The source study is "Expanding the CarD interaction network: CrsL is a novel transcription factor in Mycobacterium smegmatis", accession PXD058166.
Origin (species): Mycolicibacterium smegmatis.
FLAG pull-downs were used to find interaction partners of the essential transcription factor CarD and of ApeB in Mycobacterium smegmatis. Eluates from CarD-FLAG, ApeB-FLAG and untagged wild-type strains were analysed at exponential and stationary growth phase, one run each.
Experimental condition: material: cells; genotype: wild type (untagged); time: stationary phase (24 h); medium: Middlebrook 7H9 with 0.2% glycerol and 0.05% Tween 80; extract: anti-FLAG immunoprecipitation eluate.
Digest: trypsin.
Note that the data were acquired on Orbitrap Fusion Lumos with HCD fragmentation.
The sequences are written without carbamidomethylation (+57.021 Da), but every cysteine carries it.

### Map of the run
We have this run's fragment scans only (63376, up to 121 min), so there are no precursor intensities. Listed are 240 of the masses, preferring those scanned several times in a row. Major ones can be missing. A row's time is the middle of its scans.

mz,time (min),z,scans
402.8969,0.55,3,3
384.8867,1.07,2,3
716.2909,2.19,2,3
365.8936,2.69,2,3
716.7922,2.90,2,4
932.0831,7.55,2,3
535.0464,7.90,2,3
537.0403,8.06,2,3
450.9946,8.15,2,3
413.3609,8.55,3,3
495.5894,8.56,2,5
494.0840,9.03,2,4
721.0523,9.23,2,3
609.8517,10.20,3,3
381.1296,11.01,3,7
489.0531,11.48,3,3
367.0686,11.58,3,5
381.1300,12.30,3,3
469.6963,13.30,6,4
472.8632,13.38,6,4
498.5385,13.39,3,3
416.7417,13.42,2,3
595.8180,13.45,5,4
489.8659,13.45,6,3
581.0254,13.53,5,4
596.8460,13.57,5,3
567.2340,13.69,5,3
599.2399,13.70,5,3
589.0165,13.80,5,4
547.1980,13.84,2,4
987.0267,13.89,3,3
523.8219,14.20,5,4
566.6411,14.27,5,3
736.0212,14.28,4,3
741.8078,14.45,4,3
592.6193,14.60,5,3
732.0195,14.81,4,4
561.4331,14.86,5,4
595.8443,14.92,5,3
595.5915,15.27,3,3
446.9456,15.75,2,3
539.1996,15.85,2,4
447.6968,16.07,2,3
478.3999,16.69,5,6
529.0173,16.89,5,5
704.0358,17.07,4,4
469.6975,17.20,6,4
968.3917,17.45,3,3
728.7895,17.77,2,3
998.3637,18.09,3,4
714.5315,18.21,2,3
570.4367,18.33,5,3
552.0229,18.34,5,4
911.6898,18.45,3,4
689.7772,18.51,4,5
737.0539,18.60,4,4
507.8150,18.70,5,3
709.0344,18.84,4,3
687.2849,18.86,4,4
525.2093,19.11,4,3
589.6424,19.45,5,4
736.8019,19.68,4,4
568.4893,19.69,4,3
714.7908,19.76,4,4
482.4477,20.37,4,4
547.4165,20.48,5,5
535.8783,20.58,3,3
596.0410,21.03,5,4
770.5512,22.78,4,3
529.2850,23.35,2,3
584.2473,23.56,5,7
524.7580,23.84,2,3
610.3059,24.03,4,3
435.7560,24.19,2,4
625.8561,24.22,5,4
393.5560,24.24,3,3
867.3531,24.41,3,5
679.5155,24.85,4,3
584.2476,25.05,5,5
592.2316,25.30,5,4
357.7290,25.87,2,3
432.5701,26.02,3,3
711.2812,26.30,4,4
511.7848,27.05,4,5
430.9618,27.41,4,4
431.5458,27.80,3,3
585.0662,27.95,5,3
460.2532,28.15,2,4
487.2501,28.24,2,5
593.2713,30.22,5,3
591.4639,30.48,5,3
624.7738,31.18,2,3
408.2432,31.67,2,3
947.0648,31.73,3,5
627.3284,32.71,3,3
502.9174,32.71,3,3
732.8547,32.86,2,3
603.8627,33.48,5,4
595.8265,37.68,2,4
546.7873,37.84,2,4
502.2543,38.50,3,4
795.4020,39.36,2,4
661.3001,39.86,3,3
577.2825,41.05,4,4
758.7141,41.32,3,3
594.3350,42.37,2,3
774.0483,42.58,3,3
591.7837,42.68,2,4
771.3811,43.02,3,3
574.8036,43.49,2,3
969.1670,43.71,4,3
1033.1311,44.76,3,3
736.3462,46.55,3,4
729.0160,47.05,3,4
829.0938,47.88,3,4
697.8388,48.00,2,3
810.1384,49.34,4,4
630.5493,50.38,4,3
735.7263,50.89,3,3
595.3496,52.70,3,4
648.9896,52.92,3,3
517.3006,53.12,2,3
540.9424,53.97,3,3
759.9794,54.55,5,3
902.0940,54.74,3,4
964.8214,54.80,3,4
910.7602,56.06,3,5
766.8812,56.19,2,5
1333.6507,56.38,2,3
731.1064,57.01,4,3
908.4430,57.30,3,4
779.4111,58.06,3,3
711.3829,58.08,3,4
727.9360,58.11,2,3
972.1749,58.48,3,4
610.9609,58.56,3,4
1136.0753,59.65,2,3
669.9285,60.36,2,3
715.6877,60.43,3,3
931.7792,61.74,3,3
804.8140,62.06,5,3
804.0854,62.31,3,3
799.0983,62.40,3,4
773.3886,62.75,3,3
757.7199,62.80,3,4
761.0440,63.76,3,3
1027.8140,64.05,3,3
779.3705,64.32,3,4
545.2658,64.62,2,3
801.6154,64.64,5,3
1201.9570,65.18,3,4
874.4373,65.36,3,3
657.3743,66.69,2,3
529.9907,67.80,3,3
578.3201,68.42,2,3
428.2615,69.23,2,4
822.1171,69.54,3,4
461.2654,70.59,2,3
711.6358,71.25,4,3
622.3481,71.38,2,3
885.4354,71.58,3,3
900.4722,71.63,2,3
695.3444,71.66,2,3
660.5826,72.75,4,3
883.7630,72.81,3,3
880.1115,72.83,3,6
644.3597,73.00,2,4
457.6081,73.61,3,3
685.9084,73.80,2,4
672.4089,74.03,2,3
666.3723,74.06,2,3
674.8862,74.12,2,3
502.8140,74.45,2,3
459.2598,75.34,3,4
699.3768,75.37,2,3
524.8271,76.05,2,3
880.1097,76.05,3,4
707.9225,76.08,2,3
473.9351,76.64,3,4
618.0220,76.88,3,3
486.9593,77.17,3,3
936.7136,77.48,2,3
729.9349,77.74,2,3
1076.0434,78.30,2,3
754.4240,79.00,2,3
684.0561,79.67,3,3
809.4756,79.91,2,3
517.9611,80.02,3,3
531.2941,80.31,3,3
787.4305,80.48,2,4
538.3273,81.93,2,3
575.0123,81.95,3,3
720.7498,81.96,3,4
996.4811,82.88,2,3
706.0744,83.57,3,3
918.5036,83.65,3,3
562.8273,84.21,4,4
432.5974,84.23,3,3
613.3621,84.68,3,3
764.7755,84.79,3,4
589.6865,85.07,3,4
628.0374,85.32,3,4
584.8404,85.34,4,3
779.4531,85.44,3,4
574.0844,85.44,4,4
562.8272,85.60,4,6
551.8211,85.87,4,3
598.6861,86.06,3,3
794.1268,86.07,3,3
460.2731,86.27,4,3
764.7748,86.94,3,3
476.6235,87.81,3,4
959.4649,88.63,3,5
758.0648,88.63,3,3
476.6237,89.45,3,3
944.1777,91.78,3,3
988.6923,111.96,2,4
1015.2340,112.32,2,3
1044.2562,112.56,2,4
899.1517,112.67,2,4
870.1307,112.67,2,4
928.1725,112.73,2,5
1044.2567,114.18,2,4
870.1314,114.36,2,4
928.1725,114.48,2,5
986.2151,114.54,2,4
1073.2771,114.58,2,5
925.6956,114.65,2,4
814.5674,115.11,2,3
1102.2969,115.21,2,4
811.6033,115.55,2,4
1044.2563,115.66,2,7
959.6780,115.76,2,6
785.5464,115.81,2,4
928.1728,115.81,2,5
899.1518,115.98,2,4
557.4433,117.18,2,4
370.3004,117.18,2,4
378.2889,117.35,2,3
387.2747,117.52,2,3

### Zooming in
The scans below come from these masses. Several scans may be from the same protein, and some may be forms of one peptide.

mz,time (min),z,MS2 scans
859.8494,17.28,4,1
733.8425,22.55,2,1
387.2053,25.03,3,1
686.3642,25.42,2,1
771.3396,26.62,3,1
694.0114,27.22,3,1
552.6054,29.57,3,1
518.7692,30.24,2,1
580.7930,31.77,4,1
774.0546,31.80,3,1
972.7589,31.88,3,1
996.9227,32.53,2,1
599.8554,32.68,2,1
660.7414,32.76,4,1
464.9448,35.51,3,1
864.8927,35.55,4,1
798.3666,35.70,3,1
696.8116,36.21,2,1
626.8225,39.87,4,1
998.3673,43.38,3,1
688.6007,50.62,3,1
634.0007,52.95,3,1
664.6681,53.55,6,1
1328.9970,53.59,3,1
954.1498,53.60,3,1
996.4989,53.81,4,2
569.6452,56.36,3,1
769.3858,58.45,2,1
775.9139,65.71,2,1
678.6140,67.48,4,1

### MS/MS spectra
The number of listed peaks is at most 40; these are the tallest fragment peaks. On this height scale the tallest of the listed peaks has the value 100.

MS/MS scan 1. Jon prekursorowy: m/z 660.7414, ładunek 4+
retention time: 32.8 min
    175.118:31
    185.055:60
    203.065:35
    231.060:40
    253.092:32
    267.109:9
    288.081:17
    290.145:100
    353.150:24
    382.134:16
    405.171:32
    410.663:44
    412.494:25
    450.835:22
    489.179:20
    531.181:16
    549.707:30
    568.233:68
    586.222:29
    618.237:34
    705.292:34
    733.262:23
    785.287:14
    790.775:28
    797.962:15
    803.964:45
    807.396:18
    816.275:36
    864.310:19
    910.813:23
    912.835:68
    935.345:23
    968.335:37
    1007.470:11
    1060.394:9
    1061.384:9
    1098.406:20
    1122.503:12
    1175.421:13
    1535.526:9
Leading candidate: DDGFDHEPFDDDHYDDHYDDR
Match confidence: very strong
Protein: LGFP repeat protein (MSMEG_2739, A0QVY4)
Labelled peaks: {"175.118": "y1", "203.065": "a2", "231.060": "b2", "253.092": "internal DH", "267.109": "internal HE", "288.081": "b3", "290.145": "y2", "353.150": "y5++", "382.134": "internal DHE", "405.171": "y3", "410.663": "y6++", "412.494": "y9+++", "450.835": "y10+++", "489.179": "y11+++", "531.181": "internal DDHY", "549.707": "y8++", "568.233": "y4", "618.237": "y9++", "705.292": "y5", "733.262": "y11++", "790.775": "y12++", "803.964": "y19+++", "816.275": "b7", "864.310": "y13++", "910.813": "b15++", "912.835": "y14++", "935.345": "y7", "968.335": "b16++", "1060.394": "b9", "1098.406": "y8", "1175.421": "b10"}

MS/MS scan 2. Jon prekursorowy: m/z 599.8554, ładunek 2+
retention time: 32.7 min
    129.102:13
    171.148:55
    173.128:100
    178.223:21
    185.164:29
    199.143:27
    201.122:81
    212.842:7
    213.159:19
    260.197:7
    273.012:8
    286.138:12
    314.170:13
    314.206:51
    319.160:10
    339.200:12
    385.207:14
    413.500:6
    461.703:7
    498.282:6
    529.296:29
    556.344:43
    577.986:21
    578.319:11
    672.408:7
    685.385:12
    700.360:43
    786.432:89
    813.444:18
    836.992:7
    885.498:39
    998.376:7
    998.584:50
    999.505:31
Leading candidate: TVLVTEPQLAK
Match confidence: very strong
Protein: Cytochrome P450 138 cyp138 (cyp138, I7GAW4)
Labelled peaks: {"129.102": "y1-H2O", "173.128": "a2", "185.164": "internal VL-CO", "201.122": "b2", "213.159": "internal VL", "314.206": "b3", "339.200": "internal PQL", "385.207": "y7-NH3++", "556.344": "y5", "685.385": "y6", "786.432": "y7", "885.498": "y8", "998.584": "y9"}

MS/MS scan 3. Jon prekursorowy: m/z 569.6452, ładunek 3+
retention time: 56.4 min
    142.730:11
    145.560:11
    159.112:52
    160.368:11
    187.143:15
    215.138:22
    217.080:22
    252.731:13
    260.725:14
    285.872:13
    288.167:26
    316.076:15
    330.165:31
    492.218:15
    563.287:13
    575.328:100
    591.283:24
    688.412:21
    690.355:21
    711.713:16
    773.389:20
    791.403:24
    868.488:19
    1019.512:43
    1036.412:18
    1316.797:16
Leading candidate: RYGDVVTLDIPVFGR
Match confidence: strong
Protein: Cytochrome P450 138 cyp138 (cyp138, I7GAW4)
Labelled peaks: {"187.143": "internal TL-CO", "215.138": "internal TL", "288.167": "y5++", "330.165": "internal TLD", "492.218": "b4", "575.328": "y5", "591.283": "b5", "688.412": "y6", "690.355": "b6", "773.389": "b7-H2O", "791.403": "b7", "1019.512": "b9"}

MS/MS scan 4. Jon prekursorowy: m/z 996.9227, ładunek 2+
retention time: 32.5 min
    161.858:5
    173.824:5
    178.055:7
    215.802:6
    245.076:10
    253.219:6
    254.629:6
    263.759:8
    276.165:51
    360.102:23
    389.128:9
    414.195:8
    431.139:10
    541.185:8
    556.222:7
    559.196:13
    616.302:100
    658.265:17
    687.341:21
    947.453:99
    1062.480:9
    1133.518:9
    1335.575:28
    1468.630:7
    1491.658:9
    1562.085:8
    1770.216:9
Leading candidate: DEDAAGVSDADPYAPGADTR
Match confidence: very strong
Protein: LGFP repeat protein (MSMEG_2739, A0QVY4)
Labelled peaks: {"245.076": "b2", "276.165": "y2", "360.102": "b3", "389.128": "internal SDAD", "431.139": "b4", "541.185": "b6-H2O", "559.196": "b6", "616.302": "y6", "658.265": "b7", "687.341": "y7", "947.453": "y9", "1062.480": "y10", "1133.518": "y11", "1335.575": "y13", "1491.658": "y15"}

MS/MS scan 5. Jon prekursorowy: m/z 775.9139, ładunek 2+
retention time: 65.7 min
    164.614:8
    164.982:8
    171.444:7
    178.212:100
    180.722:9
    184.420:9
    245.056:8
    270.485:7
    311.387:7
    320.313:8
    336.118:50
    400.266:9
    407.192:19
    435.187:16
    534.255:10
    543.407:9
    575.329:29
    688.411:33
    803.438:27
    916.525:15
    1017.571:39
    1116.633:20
Relative to scan 3, this peptide measures about 156.10 Da lighter. Shared peaks include scan 3's y5 and y6. Shifted by that mass: scan 3's b4 to 336.118 (b3 here), b5 to 435.187 (b4 here), b6 to 534.255 (b5 here).
Leading candidate: YGDVVTLDIPVFGR
Match confidence: very strong
Protein: Cytochrome P450 138 cyp138 (cyp138, I7GAW4)
Labelled peaks: {"336.118": "b3", "407.192": "a4", "435.187": "b4", "534.255": "b5", "575.329": "y5", "688.411": "y6", "803.438": "y7", "916.525": "y8", "1017.571": "y9", "1116.633": "y10"}

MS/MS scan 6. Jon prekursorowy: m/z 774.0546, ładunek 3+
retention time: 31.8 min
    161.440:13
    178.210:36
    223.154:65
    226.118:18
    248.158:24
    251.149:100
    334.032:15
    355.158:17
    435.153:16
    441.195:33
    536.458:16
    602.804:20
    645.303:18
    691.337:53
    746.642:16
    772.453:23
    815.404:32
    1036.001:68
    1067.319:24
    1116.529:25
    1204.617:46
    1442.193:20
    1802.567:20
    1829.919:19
Leading candidate: HLPLDDPQEAPDGYPIKADTK
Match confidence: strong
Protein: LGFP repeat protein (MSMEG_2739, A0QVY4)
Labelled peaks: {"223.154": "a2", "226.118": "internal PQ", "248.158": "y2", "251.149": "b2", "355.158": "internal PQE", "441.195": "internal PLDD", "602.804": "y11++", "691.337": "b6", "772.453": "y7", "815.404": "y15++", "1116.529": "b10", "1204.617": "y11"}

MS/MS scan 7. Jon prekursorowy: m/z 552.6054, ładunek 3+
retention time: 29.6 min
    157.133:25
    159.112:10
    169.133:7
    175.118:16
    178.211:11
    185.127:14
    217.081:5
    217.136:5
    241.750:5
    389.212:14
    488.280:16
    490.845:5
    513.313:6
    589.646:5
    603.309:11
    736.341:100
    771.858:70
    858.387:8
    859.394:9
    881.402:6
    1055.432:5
Leading candidate: LAAYRAEYDDVVDR
Match confidence: very strong
Protein: Cytochrome P450 138 cyp138 (cyp138, I7GAW4)
Labelled peaks: {"157.133": "a2", "175.118": "y1", "185.127": "b2", "389.212": "y3", "488.280": "y4", "603.309": "y5", "736.341": "y12++", "771.858": "y13++", "881.402": "y7"}

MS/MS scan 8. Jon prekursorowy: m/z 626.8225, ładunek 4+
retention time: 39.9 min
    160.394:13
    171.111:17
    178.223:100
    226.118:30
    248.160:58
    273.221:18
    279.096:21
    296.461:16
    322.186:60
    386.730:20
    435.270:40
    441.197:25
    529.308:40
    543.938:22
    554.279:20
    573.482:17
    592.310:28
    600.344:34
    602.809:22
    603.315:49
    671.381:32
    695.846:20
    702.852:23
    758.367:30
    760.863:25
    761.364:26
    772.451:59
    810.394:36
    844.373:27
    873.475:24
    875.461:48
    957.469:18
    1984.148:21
Compared with scan 6, this peptide measures about 184.12 Da heavier. Recurring here: that scan's y2, y7 and y11++. Shifted by that mass: scan 6's b2 to 435.270 (b4 here), b6 to 875.461 (b8 here).
Leading candidate: ALHLPLDDPQEAPDGYPIKADTK
Match confidence: strong
Protein: LGFP repeat protein (MSMEG_2739, A0QVY4)
Labelled peaks: {"248.160": "y2", "322.186": "b3", "386.730": "y7++", "435.270": "b4", "441.197": "internal PLDD", "543.938": "y15+++", "554.279": "y10++", "602.809": "y11++", "702.852": "y13++", "758.367": "y14-NH3++", "772.451": "y7", "875.461": "b8"}

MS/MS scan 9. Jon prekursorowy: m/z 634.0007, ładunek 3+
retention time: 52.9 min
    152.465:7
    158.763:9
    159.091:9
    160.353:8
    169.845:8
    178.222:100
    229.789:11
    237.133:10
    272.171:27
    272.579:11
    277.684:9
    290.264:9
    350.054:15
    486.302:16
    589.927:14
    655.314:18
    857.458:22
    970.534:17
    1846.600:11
Leading candidate: HVYAPSFQLGQWTIPR
Match confidence: strong
Protein: Cytochrome P450 138 cyp138 (cyp138, I7GAW4)
Labelled peaks: {"159.091": "imm W", "237.133": "b2", "272.171": "y2", "486.302": "y4", "655.314": "b6", "857.458": "y7", "970.534": "y8"}

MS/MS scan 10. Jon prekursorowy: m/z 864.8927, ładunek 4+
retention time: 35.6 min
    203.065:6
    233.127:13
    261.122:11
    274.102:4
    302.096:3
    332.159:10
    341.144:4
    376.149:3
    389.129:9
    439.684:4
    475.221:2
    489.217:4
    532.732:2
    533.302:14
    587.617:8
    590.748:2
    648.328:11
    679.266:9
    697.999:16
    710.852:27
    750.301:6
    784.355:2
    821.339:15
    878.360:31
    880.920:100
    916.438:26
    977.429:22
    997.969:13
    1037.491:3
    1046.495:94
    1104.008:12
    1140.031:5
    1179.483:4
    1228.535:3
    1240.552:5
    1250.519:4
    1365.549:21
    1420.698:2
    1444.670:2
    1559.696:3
Leading candidate: YRDEDAAGVSDADPYAPGADTRADTLDDAVTSR
Match confidence: very strong
Protein: LGFP repeat protein (MSMEG_2739, A0QVY4)
Labelled peaks: {"203.065": "internal SD", "233.127": "internal PY-CO", "261.122": "internal PY", "274.102": "internal SDA", "302.096": "internal DAD", "332.159": "internal PYA", "341.144": "internal PGAD", "376.149": "internal DPY", "389.129": "internal SDAD", "439.684": "b8++", "489.217": "b9++", "532.732": "b10++", "533.302": "y5", "587.617": "y17+++", "648.328": "y6", "679.266": "b5", "697.999": "y20+++", "710.852": "y13++", "750.301": "b6", "821.339": "b7", "878.360": "b8", "880.920": "y17++", "916.438": "y18++", "977.429": "b9", "997.969": "y19++", "1037.491": "y20-H2O++", "1046.495": "y20++", "1104.008": "y21++", "1179.483": "b11", "1250.519": "b12", "1365.549": "b13", "1420.698": "y13"}

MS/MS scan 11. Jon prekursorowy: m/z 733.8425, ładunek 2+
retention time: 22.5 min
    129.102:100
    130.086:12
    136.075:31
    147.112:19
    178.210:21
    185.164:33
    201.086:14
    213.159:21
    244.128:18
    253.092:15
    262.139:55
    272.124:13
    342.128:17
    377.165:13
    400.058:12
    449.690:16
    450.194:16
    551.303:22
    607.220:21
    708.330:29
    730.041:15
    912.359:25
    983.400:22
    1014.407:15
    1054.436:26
Leading candidate: LVAEAATDDNEYR
Match confidence: strong
Protein: Cytochrome P450 138 cyp138 (cyp138, I7GAW4)
Labelled peaks: {"136.075": "imm Y", "185.164": "a2", "213.159": "b2", "244.128": "internal AAT", "272.124": "internal AEA", "450.194": "y3-NH3", "912.359": "y7", "983.400": "y8", "1054.436": "y9"}

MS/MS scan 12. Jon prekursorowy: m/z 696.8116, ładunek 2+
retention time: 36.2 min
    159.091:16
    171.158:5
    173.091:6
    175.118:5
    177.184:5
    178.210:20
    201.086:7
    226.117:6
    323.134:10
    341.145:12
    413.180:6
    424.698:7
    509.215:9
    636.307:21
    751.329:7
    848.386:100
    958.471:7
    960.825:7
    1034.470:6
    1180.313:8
Leading candidate: EAASWPDGQEFR
Match confidence: very strong
Protein: Cytochrome P450 138 cyp138 (cyp138, I7GAW4)
Labelled peaks: {"159.091": "imm W", "173.091": "a2", "175.118": "y1", "201.086": "b2", "341.145": "b4-H2O", "424.698": "y7++", "509.215": "y8-NH3++", "636.307": "y5", "751.329": "y6", "848.386": "y7", "1034.470": "y8"}

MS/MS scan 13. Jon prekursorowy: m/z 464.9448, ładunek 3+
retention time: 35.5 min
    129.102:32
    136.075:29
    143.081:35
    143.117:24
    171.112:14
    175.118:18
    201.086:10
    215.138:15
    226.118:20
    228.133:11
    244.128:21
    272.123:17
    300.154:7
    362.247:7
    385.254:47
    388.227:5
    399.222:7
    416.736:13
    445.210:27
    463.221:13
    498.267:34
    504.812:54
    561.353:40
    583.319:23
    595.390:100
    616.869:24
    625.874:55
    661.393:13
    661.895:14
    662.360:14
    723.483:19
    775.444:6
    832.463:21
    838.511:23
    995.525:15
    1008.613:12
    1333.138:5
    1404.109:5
Leading candidate: AAELGLDKPIPLR
Match confidence: very strong
Protein: Oligopeptide-transport integral membrane protein ABC transporter OppB (MSMEI_4868, I7G6I8)
Labelled peaks: {"143.081": "b2", "143.117": "internal LG-CO", "171.112": "internal LG", "175.118": "y1", "201.086": "internal AE", "244.128": "a3", "272.123": "b3", "300.154": "internal ELG", "362.247": "y6++", "385.254": "y3", "399.222": "internal LGLD", "504.812": "y9++", "561.353": "y10++", "595.390": "y5", "616.869": "y11-H2O++", "625.874": "y11++", "661.393": "y12++", "661.895": "y12++ M+1", "723.483": "y6", "838.511": "y7", "1008.613": "y9"}

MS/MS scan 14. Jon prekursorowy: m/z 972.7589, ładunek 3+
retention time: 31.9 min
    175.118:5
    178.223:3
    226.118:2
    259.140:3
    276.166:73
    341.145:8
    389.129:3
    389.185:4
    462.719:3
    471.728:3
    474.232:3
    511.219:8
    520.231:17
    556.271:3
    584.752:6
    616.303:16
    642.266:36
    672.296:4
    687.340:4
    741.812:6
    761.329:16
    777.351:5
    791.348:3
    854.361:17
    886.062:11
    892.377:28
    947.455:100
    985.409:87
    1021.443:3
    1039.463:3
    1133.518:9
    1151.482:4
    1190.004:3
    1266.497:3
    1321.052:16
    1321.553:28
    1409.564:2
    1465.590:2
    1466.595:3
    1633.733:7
Relative to scan 4, this peptide measures about 923.42 Da heavier. Recurring here: that scan's y2, y6, y7, y9 and y11.
Leading candidate: FDADRYRDEDAAGVSDADPYAPGADTR
Match confidence: strong
Protein: LGFP repeat protein (MSMEG_2739, A0QVY4)
Labelled peaks: {"175.118": "y1", "226.118": "internal APG", "259.140": "y2-NH3", "276.166": "y2", "341.145": "internal PGAD", "389.129": "internal SDAD", "462.719": "b7++", "474.232": "y9++", "520.231": "b8++", "584.752": "b9++", "616.303": "y6", "642.266": "b10++", "687.340": "y7", "741.812": "b13++", "791.348": "b14++", "892.377": "b16++", "947.455": "y9", "985.409": "b18++", "1021.443": "b8-H2O", "1039.463": "b8", "1133.518": "y11", "1266.497": "b10-NH3", "1321.052": "b25++", "1321.553": "b25++ M+1", "1465.590": "b13-NH3", "1466.595": "b13-NH3 M+1", "1633.733": "y17"}

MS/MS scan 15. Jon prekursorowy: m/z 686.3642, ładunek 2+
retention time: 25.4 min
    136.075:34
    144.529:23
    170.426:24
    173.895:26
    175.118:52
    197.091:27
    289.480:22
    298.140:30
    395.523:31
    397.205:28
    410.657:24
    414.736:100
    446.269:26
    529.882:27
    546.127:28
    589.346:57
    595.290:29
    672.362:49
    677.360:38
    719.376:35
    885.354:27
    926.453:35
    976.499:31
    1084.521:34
Leading candidate: (ac)-TATVERPESAIR
Match confidence: strong
Protein: Cytochrome P450 138 cyp138 (cyp138, I7GAW4)
Labelled peaks: {"175.118": "y1", "197.091": "b2-H2O", "298.140": "b3-H2O", "397.205": "b4-H2O", "414.736": "y7++", "446.269": "y4", "672.362": "y6", "677.360": "parent-H2O++", "926.453": "b8", "1084.521": "b10"}

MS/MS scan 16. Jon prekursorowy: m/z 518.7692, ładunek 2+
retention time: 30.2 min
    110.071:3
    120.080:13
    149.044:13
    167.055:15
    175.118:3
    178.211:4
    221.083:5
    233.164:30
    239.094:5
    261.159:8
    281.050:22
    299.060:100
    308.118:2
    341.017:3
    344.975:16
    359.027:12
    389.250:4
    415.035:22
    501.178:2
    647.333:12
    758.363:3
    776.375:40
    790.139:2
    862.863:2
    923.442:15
Leading candidate: IFEEETLR
Match confidence: very strong
Protein: Cytochrome P450 138 cyp138 (cyp138, I7GAW4)
Labelled peaks: {"120.080": "imm F", "175.118": "y1", "233.164": "a2", "261.159": "b2", "389.250": "y3", "647.333": "y5", "758.363": "y6-H2O", "776.375": "y6", "923.442": "y7"}

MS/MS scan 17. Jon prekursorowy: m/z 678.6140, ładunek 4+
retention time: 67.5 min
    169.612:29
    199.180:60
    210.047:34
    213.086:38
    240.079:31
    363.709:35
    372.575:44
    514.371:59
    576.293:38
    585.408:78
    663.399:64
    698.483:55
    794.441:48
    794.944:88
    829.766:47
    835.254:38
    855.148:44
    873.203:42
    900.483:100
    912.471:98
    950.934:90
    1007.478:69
Leading candidate: LIDRVEADPDFDQRDDILALLLR
Match confidence: strong
Protein: Cytochrome P450 138 cyp138 (cyp138, I7GAW4)
Labelled peaks: {"199.180": "a2", "213.086": "internal DP", "363.709": "b6++", "514.371": "y4", "585.408": "y5", "663.399": "y11++", "698.483": "y6", "794.441": "y13++", "794.944": "y13++ M+1", "900.483": "y15++", "912.471": "b8", "950.934": "b16++", "1007.478": "b17++"}

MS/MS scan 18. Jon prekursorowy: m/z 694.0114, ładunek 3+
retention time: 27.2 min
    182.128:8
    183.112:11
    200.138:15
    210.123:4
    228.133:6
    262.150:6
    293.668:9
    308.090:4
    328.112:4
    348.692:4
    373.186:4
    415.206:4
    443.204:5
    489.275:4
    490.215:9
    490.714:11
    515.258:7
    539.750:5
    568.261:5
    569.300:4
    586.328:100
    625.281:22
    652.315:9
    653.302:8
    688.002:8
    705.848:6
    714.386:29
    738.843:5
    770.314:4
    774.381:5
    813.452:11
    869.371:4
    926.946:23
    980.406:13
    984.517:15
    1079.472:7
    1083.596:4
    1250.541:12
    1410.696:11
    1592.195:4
Leading candidate: QVYAAHPDDVGNVQPNLSR
Match confidence: very strong
Protein: Cytochrome P450 138 cyp138 (cyp138, I7GAW4)
Labelled peaks: {"200.138": "a2", "210.123": "b2-H2O", "228.133": "b2", "262.150": "y2", "293.668": "y5++", "328.112": "internal PDD", "348.692": "y6-H2O++", "373.186": "b3-H2O", "443.204": "internal YAAH", "489.275": "y4", "490.215": "b9-H2O++", "490.714": "b9-H2O++ M+1", "515.258": "b5-H2O", "539.750": "b10-H2O++", "568.261": "b11-H2O++", "569.300": "y5-NH3", "586.328": "y5", "625.281": "b12-H2O++", "652.315": "b6-H2O", "653.302": "b6-NH3", "688.002": "parent-H2O+++", "705.848": "y13++", "714.386": "y6", "738.843": "b14-H2O++", "774.381": "y14++", "813.452": "y7", "926.946": "y17++", "980.406": "b9-NH3", "984.517": "y9", "1079.472": "b10-NH3", "1250.541": "b12-NH3", "1410.696": "y13"}

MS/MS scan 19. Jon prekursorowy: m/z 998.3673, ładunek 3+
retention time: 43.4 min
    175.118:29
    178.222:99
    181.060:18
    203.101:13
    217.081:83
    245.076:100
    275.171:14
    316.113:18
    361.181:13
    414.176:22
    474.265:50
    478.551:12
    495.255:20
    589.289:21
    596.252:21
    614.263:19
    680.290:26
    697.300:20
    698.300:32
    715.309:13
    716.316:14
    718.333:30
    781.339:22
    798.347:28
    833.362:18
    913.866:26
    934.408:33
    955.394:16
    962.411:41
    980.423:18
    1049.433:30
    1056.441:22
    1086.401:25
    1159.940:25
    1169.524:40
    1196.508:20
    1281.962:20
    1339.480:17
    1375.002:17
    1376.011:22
Leading candidate: DEADDEFDDDREDDDFDTDEDLADR
Match confidence: very strong
Protein: LGFP repeat protein (MSMEG_2739, A0QVY4)
Labelled peaks: {"175.118": "y1", "217.081": "a2", "245.076": "b2", "316.113": "b3", "361.181": "y3", "474.265": "y4", "589.289": "y5", "718.333": "y6", "833.362": "y7", "913.866": "y15++", "934.408": "y8", "1049.433": "y9", "1086.401": "y18++", "1159.940": "y19++", "1196.508": "y10", "1281.962": "y21++", "1339.480": "y22++", "1375.002": "y23++"}

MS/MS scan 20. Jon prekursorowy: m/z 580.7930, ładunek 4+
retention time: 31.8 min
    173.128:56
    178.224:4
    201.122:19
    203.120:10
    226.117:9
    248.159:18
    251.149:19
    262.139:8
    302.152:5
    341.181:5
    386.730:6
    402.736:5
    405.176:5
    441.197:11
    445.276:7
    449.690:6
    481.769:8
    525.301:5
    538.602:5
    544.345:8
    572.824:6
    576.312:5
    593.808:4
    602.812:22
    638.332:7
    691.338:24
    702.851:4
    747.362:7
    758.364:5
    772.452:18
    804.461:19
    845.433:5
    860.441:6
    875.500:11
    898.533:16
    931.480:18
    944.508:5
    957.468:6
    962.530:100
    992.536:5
The same neutral mass as scan 6, in a different charge state and at about the same time. Recurring here: that scan's b2, b6, y2, y7 and y11++.
Leading candidate: HLPLDDPQEAPDGYPIKADTK
Match confidence: strong
Protein: LGFP repeat protein (MSMEG_2739, A0QVY4)
Labelled peaks: {"248.159": "y2", "251.149": "b2", "386.730": "y7++", "441.197": "internal PLDD", "525.301": "internal PIKAD", "576.312": "b5", "593.808": "y11-H2O++", "602.812": "y11++", "638.332": "y12++", "691.338": "b6", "702.851": "y13++", "758.364": "y14-NH3++", "772.452": "y7", "992.536": "y9"}

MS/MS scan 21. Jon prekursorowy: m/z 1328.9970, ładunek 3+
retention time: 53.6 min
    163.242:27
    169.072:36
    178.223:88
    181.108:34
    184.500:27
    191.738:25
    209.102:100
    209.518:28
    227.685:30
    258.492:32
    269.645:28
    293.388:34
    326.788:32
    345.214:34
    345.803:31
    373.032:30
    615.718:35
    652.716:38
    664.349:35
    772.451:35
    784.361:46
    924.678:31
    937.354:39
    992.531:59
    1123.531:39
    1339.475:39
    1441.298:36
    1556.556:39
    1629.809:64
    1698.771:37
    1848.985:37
Leading candidate: HAAIEFDEPIPSATALHLPLDDPQEAPDGYPIKADTK at M+2
Match confidence: weak
Protein: LGFP repeat protein (MSMEG_2739, A0QVY4), if the peptide is right
Labelled peaks: {"181.108": "a2", "209.102": "b2", "772.451": "y7", "784.361": "b7", "992.531": "y9", "1123.531": "b10", "1629.809": "y15"}

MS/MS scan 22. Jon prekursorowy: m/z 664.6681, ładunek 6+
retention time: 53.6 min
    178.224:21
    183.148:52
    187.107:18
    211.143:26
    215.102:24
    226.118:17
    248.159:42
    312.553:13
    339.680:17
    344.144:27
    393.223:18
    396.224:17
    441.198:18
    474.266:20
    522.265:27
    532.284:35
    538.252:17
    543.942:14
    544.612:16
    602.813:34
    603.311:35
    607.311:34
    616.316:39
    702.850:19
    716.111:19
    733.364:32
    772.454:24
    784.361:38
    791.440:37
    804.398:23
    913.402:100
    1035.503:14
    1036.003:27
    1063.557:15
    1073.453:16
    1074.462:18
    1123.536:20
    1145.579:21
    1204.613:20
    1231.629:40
Relative to scan 8, the neutral mass is about 1478.70 Da heavier. Recurring here: scan 8's y2, y7, y11++, y13++ and y15+++.
Leading candidate: HAAIEFDEPIPSATALHLPLDDPQEAPDGYPIKADTK
Match confidence: strong
Protein: LGFP repeat protein (MSMEG_2739, A0QVY4)
Labelled peaks: {"248.159": "y2", "393.223": "b4", "441.198": "internal PLDD", "522.265": "b5", "538.252": "internal PLDDP", "543.942": "y15+++", "602.813": "y11++", "603.311": "y11++ M+1", "702.850": "y13++", "772.454": "y7", "784.361": "b7", "913.402": "b8", "1035.503": "y19++", "1036.003": "y19++ M+1", "1123.536": "b10", "1204.613": "y11"}
Probable co-eluting peptide: DVEIQCTPELAQMEIGR (3+, m/z 663.65): b2 215.102, b3 344.144, y4 474.266, y6 733.364, y7 804.398

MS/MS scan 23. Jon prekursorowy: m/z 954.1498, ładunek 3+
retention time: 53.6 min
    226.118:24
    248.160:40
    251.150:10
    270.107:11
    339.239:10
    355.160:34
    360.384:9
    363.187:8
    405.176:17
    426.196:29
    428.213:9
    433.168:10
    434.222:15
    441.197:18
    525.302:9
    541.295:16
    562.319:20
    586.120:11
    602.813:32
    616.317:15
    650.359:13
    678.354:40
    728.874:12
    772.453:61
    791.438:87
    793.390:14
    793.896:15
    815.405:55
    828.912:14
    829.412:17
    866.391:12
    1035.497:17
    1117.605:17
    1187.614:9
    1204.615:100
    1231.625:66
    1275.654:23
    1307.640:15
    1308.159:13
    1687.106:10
Against scan 8, this peptide measures about 356.17 Da heavier. The peaks in common include that scan's y2, y7 and y11++. Shifted by that mass: that scan's b3 to 678.354 (b7 here), b4 to 791.438 (b8 here), b8 to 1231.625 (b12 here).
Leading candidate: PSATALHLPLDDPQEAPDGYPIKADTK
Match confidence: very strong
Protein: LGFP repeat protein (MSMEG_2739, A0QVY4)
Labelled peaks: {"226.118": "internal PQ", "248.160": "y2", "251.150": "internal LH", "270.107": "internal PDG", "339.239": "internal PIK", "355.160": "internal PQE", "363.187": "y3", "426.196": "internal PQEA", "428.213": "b5", "433.168": "internal PDGY", "434.222": "y4", "441.197": "internal PLDD", "525.302": "internal PIKAD", "541.295": "b6", "562.319": "y5", "602.813": "y11++", "616.317": "b12++", "650.359": "a7", "678.354": "b7", "728.874": "b14++", "772.453": "y7", "791.438": "b8", "793.390": "b15++", "793.896": "b15++ M+1", "815.405": "y15++", "828.912": "b16++", "829.412": "b16++ M+1", "1035.497": "y19++", "1204.615": "y11", "1231.625": "b12", "1275.654": "y12"}

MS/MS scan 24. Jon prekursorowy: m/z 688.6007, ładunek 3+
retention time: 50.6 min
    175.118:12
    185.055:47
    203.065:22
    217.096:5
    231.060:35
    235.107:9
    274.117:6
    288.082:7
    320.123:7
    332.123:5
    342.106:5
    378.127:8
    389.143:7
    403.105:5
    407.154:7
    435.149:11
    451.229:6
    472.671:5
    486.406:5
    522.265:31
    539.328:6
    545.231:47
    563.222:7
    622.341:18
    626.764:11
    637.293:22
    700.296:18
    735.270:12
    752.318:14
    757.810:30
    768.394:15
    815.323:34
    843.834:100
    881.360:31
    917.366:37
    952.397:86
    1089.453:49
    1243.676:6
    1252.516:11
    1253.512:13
Leading candidate: DDFGDDFYHAEDDAFER
Match confidence: very strong
Protein: LGFP repeat protein (MSMEG_2739, A0QVY4)
Labelled peaks: {"175.118": "y1", "203.065": "a2", "231.060": "b2", "288.082": "internal GDD", "320.123": "internal DFG", "378.127": "b3", "407.154": "a4", "435.149": "b4", "451.229": "y3", "522.265": "y4", "545.231": "y9++", "563.222": "internal DFYH", "626.764": "y10++", "637.293": "y5", "700.296": "y11++", "752.318": "y6", "757.810": "y12++", "815.323": "y13++", "843.834": "y14++", "881.360": "y7", "917.366": "y15++", "952.397": "y8", "1089.453": "y9", "1252.516": "y10", "1253.512": "y10 M+1"}

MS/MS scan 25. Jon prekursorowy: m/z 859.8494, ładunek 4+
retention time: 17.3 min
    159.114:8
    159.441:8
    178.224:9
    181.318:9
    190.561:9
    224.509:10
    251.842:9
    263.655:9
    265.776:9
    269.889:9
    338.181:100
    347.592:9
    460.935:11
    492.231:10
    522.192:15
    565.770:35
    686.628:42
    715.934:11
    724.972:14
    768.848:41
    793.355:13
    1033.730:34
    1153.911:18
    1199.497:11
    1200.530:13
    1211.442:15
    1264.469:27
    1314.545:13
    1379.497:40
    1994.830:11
Leading candidate: YGDSYEDRYDDGPHDDGPHDDRAPHTDYR
Match confidence: weak
Protein: LGFP repeat protein (MSMEG_2739, A0QVY4), if the peptide is right
Labelled peaks: {"338.181": "y2", "522.192": "internal PHDDG", "565.770": "y9++", "686.628": "y18+++", "724.972": "y19+++", "768.848": "y13++", "1033.730": "b27+++", "1211.442": "b21++", "1264.469": "b10", "1379.497": "b11"}

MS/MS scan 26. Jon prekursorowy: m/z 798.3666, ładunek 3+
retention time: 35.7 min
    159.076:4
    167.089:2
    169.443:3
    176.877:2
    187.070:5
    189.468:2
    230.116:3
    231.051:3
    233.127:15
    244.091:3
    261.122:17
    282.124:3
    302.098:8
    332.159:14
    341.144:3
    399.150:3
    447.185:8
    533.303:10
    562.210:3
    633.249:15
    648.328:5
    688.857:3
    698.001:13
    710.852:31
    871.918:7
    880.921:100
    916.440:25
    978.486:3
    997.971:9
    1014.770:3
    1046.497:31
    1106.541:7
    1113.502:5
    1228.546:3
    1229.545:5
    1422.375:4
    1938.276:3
Against scan 10, this peptide measures about 1063.46 Da lighter. The peaks in common include scan 10's y5, y6, y13++, y17++, y18++, y19++, y20++ and y20+++.
Leading candidate: DADPYAPGADTRADTLDDAVTSR
Match confidence: strong
Protein: LGFP repeat protein (MSMEG_2739, A0QVY4)
Labelled peaks: {"159.076": "a2", "187.070": "b2", "233.127": "internal PY-CO", "244.091": "internal GAD", "261.122": "internal PY", "302.098": "b3", "332.159": "internal PYA", "341.144": "internal PGAD", "399.150": "b4", "447.185": "internal ADPY", "533.303": "y5", "562.210": "b5", "633.249": "b6", "648.328": "y6", "698.001": "y20+++", "710.852": "y13++", "871.918": "y17-H2O++", "880.921": "y17++", "916.440": "y18++", "997.971": "y19++", "1046.497": "y20++"}

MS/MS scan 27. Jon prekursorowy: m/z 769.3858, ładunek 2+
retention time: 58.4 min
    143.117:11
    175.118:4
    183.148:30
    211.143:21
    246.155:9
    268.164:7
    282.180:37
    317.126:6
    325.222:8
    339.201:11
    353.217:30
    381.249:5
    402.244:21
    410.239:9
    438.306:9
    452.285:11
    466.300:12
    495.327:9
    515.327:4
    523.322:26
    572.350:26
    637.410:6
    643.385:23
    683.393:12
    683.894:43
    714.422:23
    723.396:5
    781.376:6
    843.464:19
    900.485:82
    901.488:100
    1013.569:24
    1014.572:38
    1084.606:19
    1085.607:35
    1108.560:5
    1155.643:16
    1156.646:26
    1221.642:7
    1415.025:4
Leading candidate: NAMLDVLSQDYIR
Match confidence: strong
Protein: Oligopeptide-transport integral membrane protein ABC transporter OppB (MSMEI_4868, I7G6I8)
Labelled peaks: {"175.118": "y1", "317.126": "b3", "781.376": "y6", "1108.560": "y9", "1221.642": "y10"}

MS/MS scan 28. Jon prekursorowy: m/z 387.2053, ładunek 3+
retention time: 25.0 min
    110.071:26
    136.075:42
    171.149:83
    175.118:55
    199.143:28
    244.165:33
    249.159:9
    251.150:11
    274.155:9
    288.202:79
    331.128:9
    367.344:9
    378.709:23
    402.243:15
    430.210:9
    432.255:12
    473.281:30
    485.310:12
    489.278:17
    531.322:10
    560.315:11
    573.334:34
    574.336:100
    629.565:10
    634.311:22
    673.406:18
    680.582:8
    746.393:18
Leading candidate: YLHWASGAVR
Match confidence: very strong
Protein: Oligopeptide-transport integral membrane protein ABC transporter OppB (MSMEI_4868, I7G6I8)
Labelled peaks: {"110.071": "imm H", "136.075": "imm Y", "175.118": "y1", "249.159": "a2", "402.243": "y4", "489.278": "y5", "560.315": "y6", "746.393": "y7"}

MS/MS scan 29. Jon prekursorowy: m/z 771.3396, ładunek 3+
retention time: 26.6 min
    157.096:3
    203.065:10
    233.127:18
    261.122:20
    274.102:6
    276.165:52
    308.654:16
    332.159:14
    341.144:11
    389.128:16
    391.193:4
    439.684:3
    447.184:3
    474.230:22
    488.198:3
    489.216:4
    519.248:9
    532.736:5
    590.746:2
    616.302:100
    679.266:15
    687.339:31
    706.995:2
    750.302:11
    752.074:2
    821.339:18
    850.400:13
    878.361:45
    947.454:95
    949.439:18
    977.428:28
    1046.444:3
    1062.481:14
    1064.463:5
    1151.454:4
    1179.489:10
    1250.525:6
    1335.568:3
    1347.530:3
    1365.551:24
Against scan 4, the neutral mass is about 319.17 Da heavier. Shared peaks include that scan's y2, y6, y7, y9, y10 and y13. Shifted by that mass: scan 4's b3 to 679.266 (b5 here), b4 to 750.302 (b6 here), b6 to 878.361 (b8 here), b7 to 977.428 (b9 here).
Leading candidate: YRDEDAAGVSDADPYAPGADTR
Match confidence: very strong
Protein: LGFP repeat protein (MSMEG_2739, A0QVY4)
Labelled peaks: {"157.096": "internal GV", "203.065": "internal SD", "233.127": "internal PY-CO", "261.122": "internal PY", "274.102": "internal SDA", "276.165": "y2", "308.654": "y6++", "332.159": "internal PYA", "341.144": "internal PGAD", "389.128": "internal SDAD", "391.193": "y3", "439.684": "b8++", "447.184": "internal ADPY", "474.230": "y9++", "489.216": "b9++", "519.248": "y5", "532.736": "b10++", "616.302": "y6", "679.266": "b5", "687.339": "y7", "750.302": "b6", "821.339": "b7", "850.400": "y8", "878.361": "b8", "947.454": "y9", "949.439": "a9", "977.428": "b9", "1046.444": "b10-H2O", "1062.481": "y10", "1064.463": "b10", "1179.489": "b11", "1250.525": "b12", "1335.568": "y13", "1347.530": "b13-H2O", "1365.551": "b13"}

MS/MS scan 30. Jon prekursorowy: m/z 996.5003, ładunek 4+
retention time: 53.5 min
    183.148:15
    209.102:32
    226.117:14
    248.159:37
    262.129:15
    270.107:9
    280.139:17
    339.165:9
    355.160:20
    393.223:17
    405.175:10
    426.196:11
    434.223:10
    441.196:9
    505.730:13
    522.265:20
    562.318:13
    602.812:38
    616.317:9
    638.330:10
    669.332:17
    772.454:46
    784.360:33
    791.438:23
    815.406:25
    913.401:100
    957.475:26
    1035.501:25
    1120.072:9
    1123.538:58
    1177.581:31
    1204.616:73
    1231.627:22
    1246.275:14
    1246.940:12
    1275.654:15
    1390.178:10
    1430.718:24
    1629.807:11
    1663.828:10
Same neutral mass as scan 22, in a different charge state and at about the same time. Shared peaks include scan 22's b7, b8, b10, y2, y7, y11, y11++ and y19++.
Leading candidate: HAAIEFDEPIPSATALHLPLDDPQEAPDGYPIKADTK
Match confidence: very strong
Protein: LGFP repeat protein (MSMEG_2739, A0QVY4)
Labelled peaks: {"209.102": "b2", "226.117": "internal PQ", "248.159": "y2", "262.129": "b3-H2O", "270.107": "internal PDG", "280.139": "b3", "355.160": "internal PQE", "393.223": "b4", "426.196": "internal PQEA", "434.223": "y4", "441.196": "internal PLDD", "505.730": "b9++", "522.265": "b5", "562.318": "y5", "602.812": "y11++", "638.330": "y12++", "669.332": "b6", "772.454": "y7", "784.360": "b7", "815.406": "y15++", "913.401": "b8", "1035.501": "y19++", "1120.072": "b21++", "1123.538": "b10", "1177.581": "b22++", "1204.616": "y11", "1275.654": "y12", "1390.178": "b26++", "1430.718": "y27++", "1629.807": "y15", "1663.828": "b16"}

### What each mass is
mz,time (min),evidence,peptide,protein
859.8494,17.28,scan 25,YGDSYEDRYDDGPHDDGPHDDRAPHTDYR (uncertain),"LGFP repeat protein (A0QVY4), if the peptide is right"
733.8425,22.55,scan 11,LVAEAATDDNEYR,cyp138
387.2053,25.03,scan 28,YLHWASGAVR,Oligopeptide-transport integral membrane protein ABC transporter OppB (I7G6I8)
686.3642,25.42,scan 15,(ac)-TATVERPESAIR,cyp138
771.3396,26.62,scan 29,YRDEDAAGVSDADPYAPGADTR,LGFP repeat protein (A0QVY4)
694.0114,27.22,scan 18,QVYAAHPDDVGNVQPNLSR,cyp138
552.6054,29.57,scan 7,LAAYRAEYDDVVDR,cyp138
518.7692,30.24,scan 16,IFEEETLR,cyp138
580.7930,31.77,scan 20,HLPLDDPQEAPDGYPIKADTK,LGFP repeat protein (A0QVY4)
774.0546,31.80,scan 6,HLPLDDPQEAPDGYPIKADTK,LGFP repeat protein (A0QVY4)
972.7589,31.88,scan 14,FDADRYRDEDAAGVSDADPYAPGADTR,LGFP repeat protein (A0QVY4)
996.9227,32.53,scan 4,DEDAAGVSDADPYAPGADTR,LGFP repeat protein (A0QVY4)
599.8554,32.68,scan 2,TVLVTEPQLAK,cyp138
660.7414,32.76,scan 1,DDGFDHEPFDDDHYDDHYDDR,LGFP repeat protein (A0QVY4)
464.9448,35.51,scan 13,AAELGLDKPIPLR,Oligopeptide-transport integral membrane protein ABC transporter OppB (I7G6I8)
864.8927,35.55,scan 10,YRDEDAAGVSDADPYAPGADTRADTLDDAVTSR,LGFP repeat protein (A0QVY4)
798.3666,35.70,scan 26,DADPYAPGADTRADTLDDAVTSR,LGFP repeat protein (A0QVY4)
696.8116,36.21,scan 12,EAASWPDGQEFR,cyp138
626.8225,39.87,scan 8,ALHLPLDDPQEAPDGYPIKADTK,LGFP repeat protein (A0QVY4)
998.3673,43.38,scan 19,DEADDEFDDDREDDDFDTDEDLADR,LGFP repeat protein (A0QVY4)
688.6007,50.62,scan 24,DDFGDDFYHAEDDAFER,LGFP repeat protein (A0QVY4)
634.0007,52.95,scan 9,HVYAPSFQLGQWTIPR,cyp138
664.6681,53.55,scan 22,HAAIEFDEPIPSATALHLPLDDPQEAPDGYPIKADTK,LGFP repeat protein (A0QVY4)
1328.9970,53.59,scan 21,HAAIEFDEPIPSATALHLPLDDPQEAPDGYPIKADTK at M+2 (uncertain),"LGFP repeat protein (A0QVY4), if the peptide is right"
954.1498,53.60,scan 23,PSATALHLPLDDPQEAPDGYPIKADTK,LGFP repeat protein (A0QVY4)
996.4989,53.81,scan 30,HAAIEFDEPIPSATALHLPLDDPQEAPDGYPIKADTK,LGFP repeat protein (A0QVY4)
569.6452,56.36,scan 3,RYGDVVTLDIPVFGR,cyp138
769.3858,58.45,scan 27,NAMLDVLSQDYIR,Oligopeptide-transport integral membrane protein ABC transporter OppB (I7G6I8)
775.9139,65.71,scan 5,YGDVVTLDIPVFGR,cyp138
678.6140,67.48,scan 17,LIDRVEADPDFDQRDDILALLLR,cyp138

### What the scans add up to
- Scans 1, 4, 6, 8, 10, 14, 19, 20, 22, 23, 24, 26, 29 and 30: 12 peptides of LGFP repeat protein (MSMEG_2739, A0QVY4). These scans cover residues 457-477, 514-551, 601-642 and 739-775 of its 811 residues. Scans 21 and 25 may belong here too.
- Scans 2, 3, 5, 7, 9, 11, 12, 15, 16, 17 and 18: 11 peptides of Cytochrome P450 138 cyp138 (cyp138, I7GAW4). These scans cover residues 25-36, 69-113, 150-169, 230-266, 316-328 and 348-363 of its 470 residues.
- Scans 13, 27 and 28: 3 peptides of Oligopeptide-transport integral membrane protein ABC transporter OppB (MSMEI_4868, I7G6I8). These scans cover residues 53-75 and 213-225 of its 325 residues.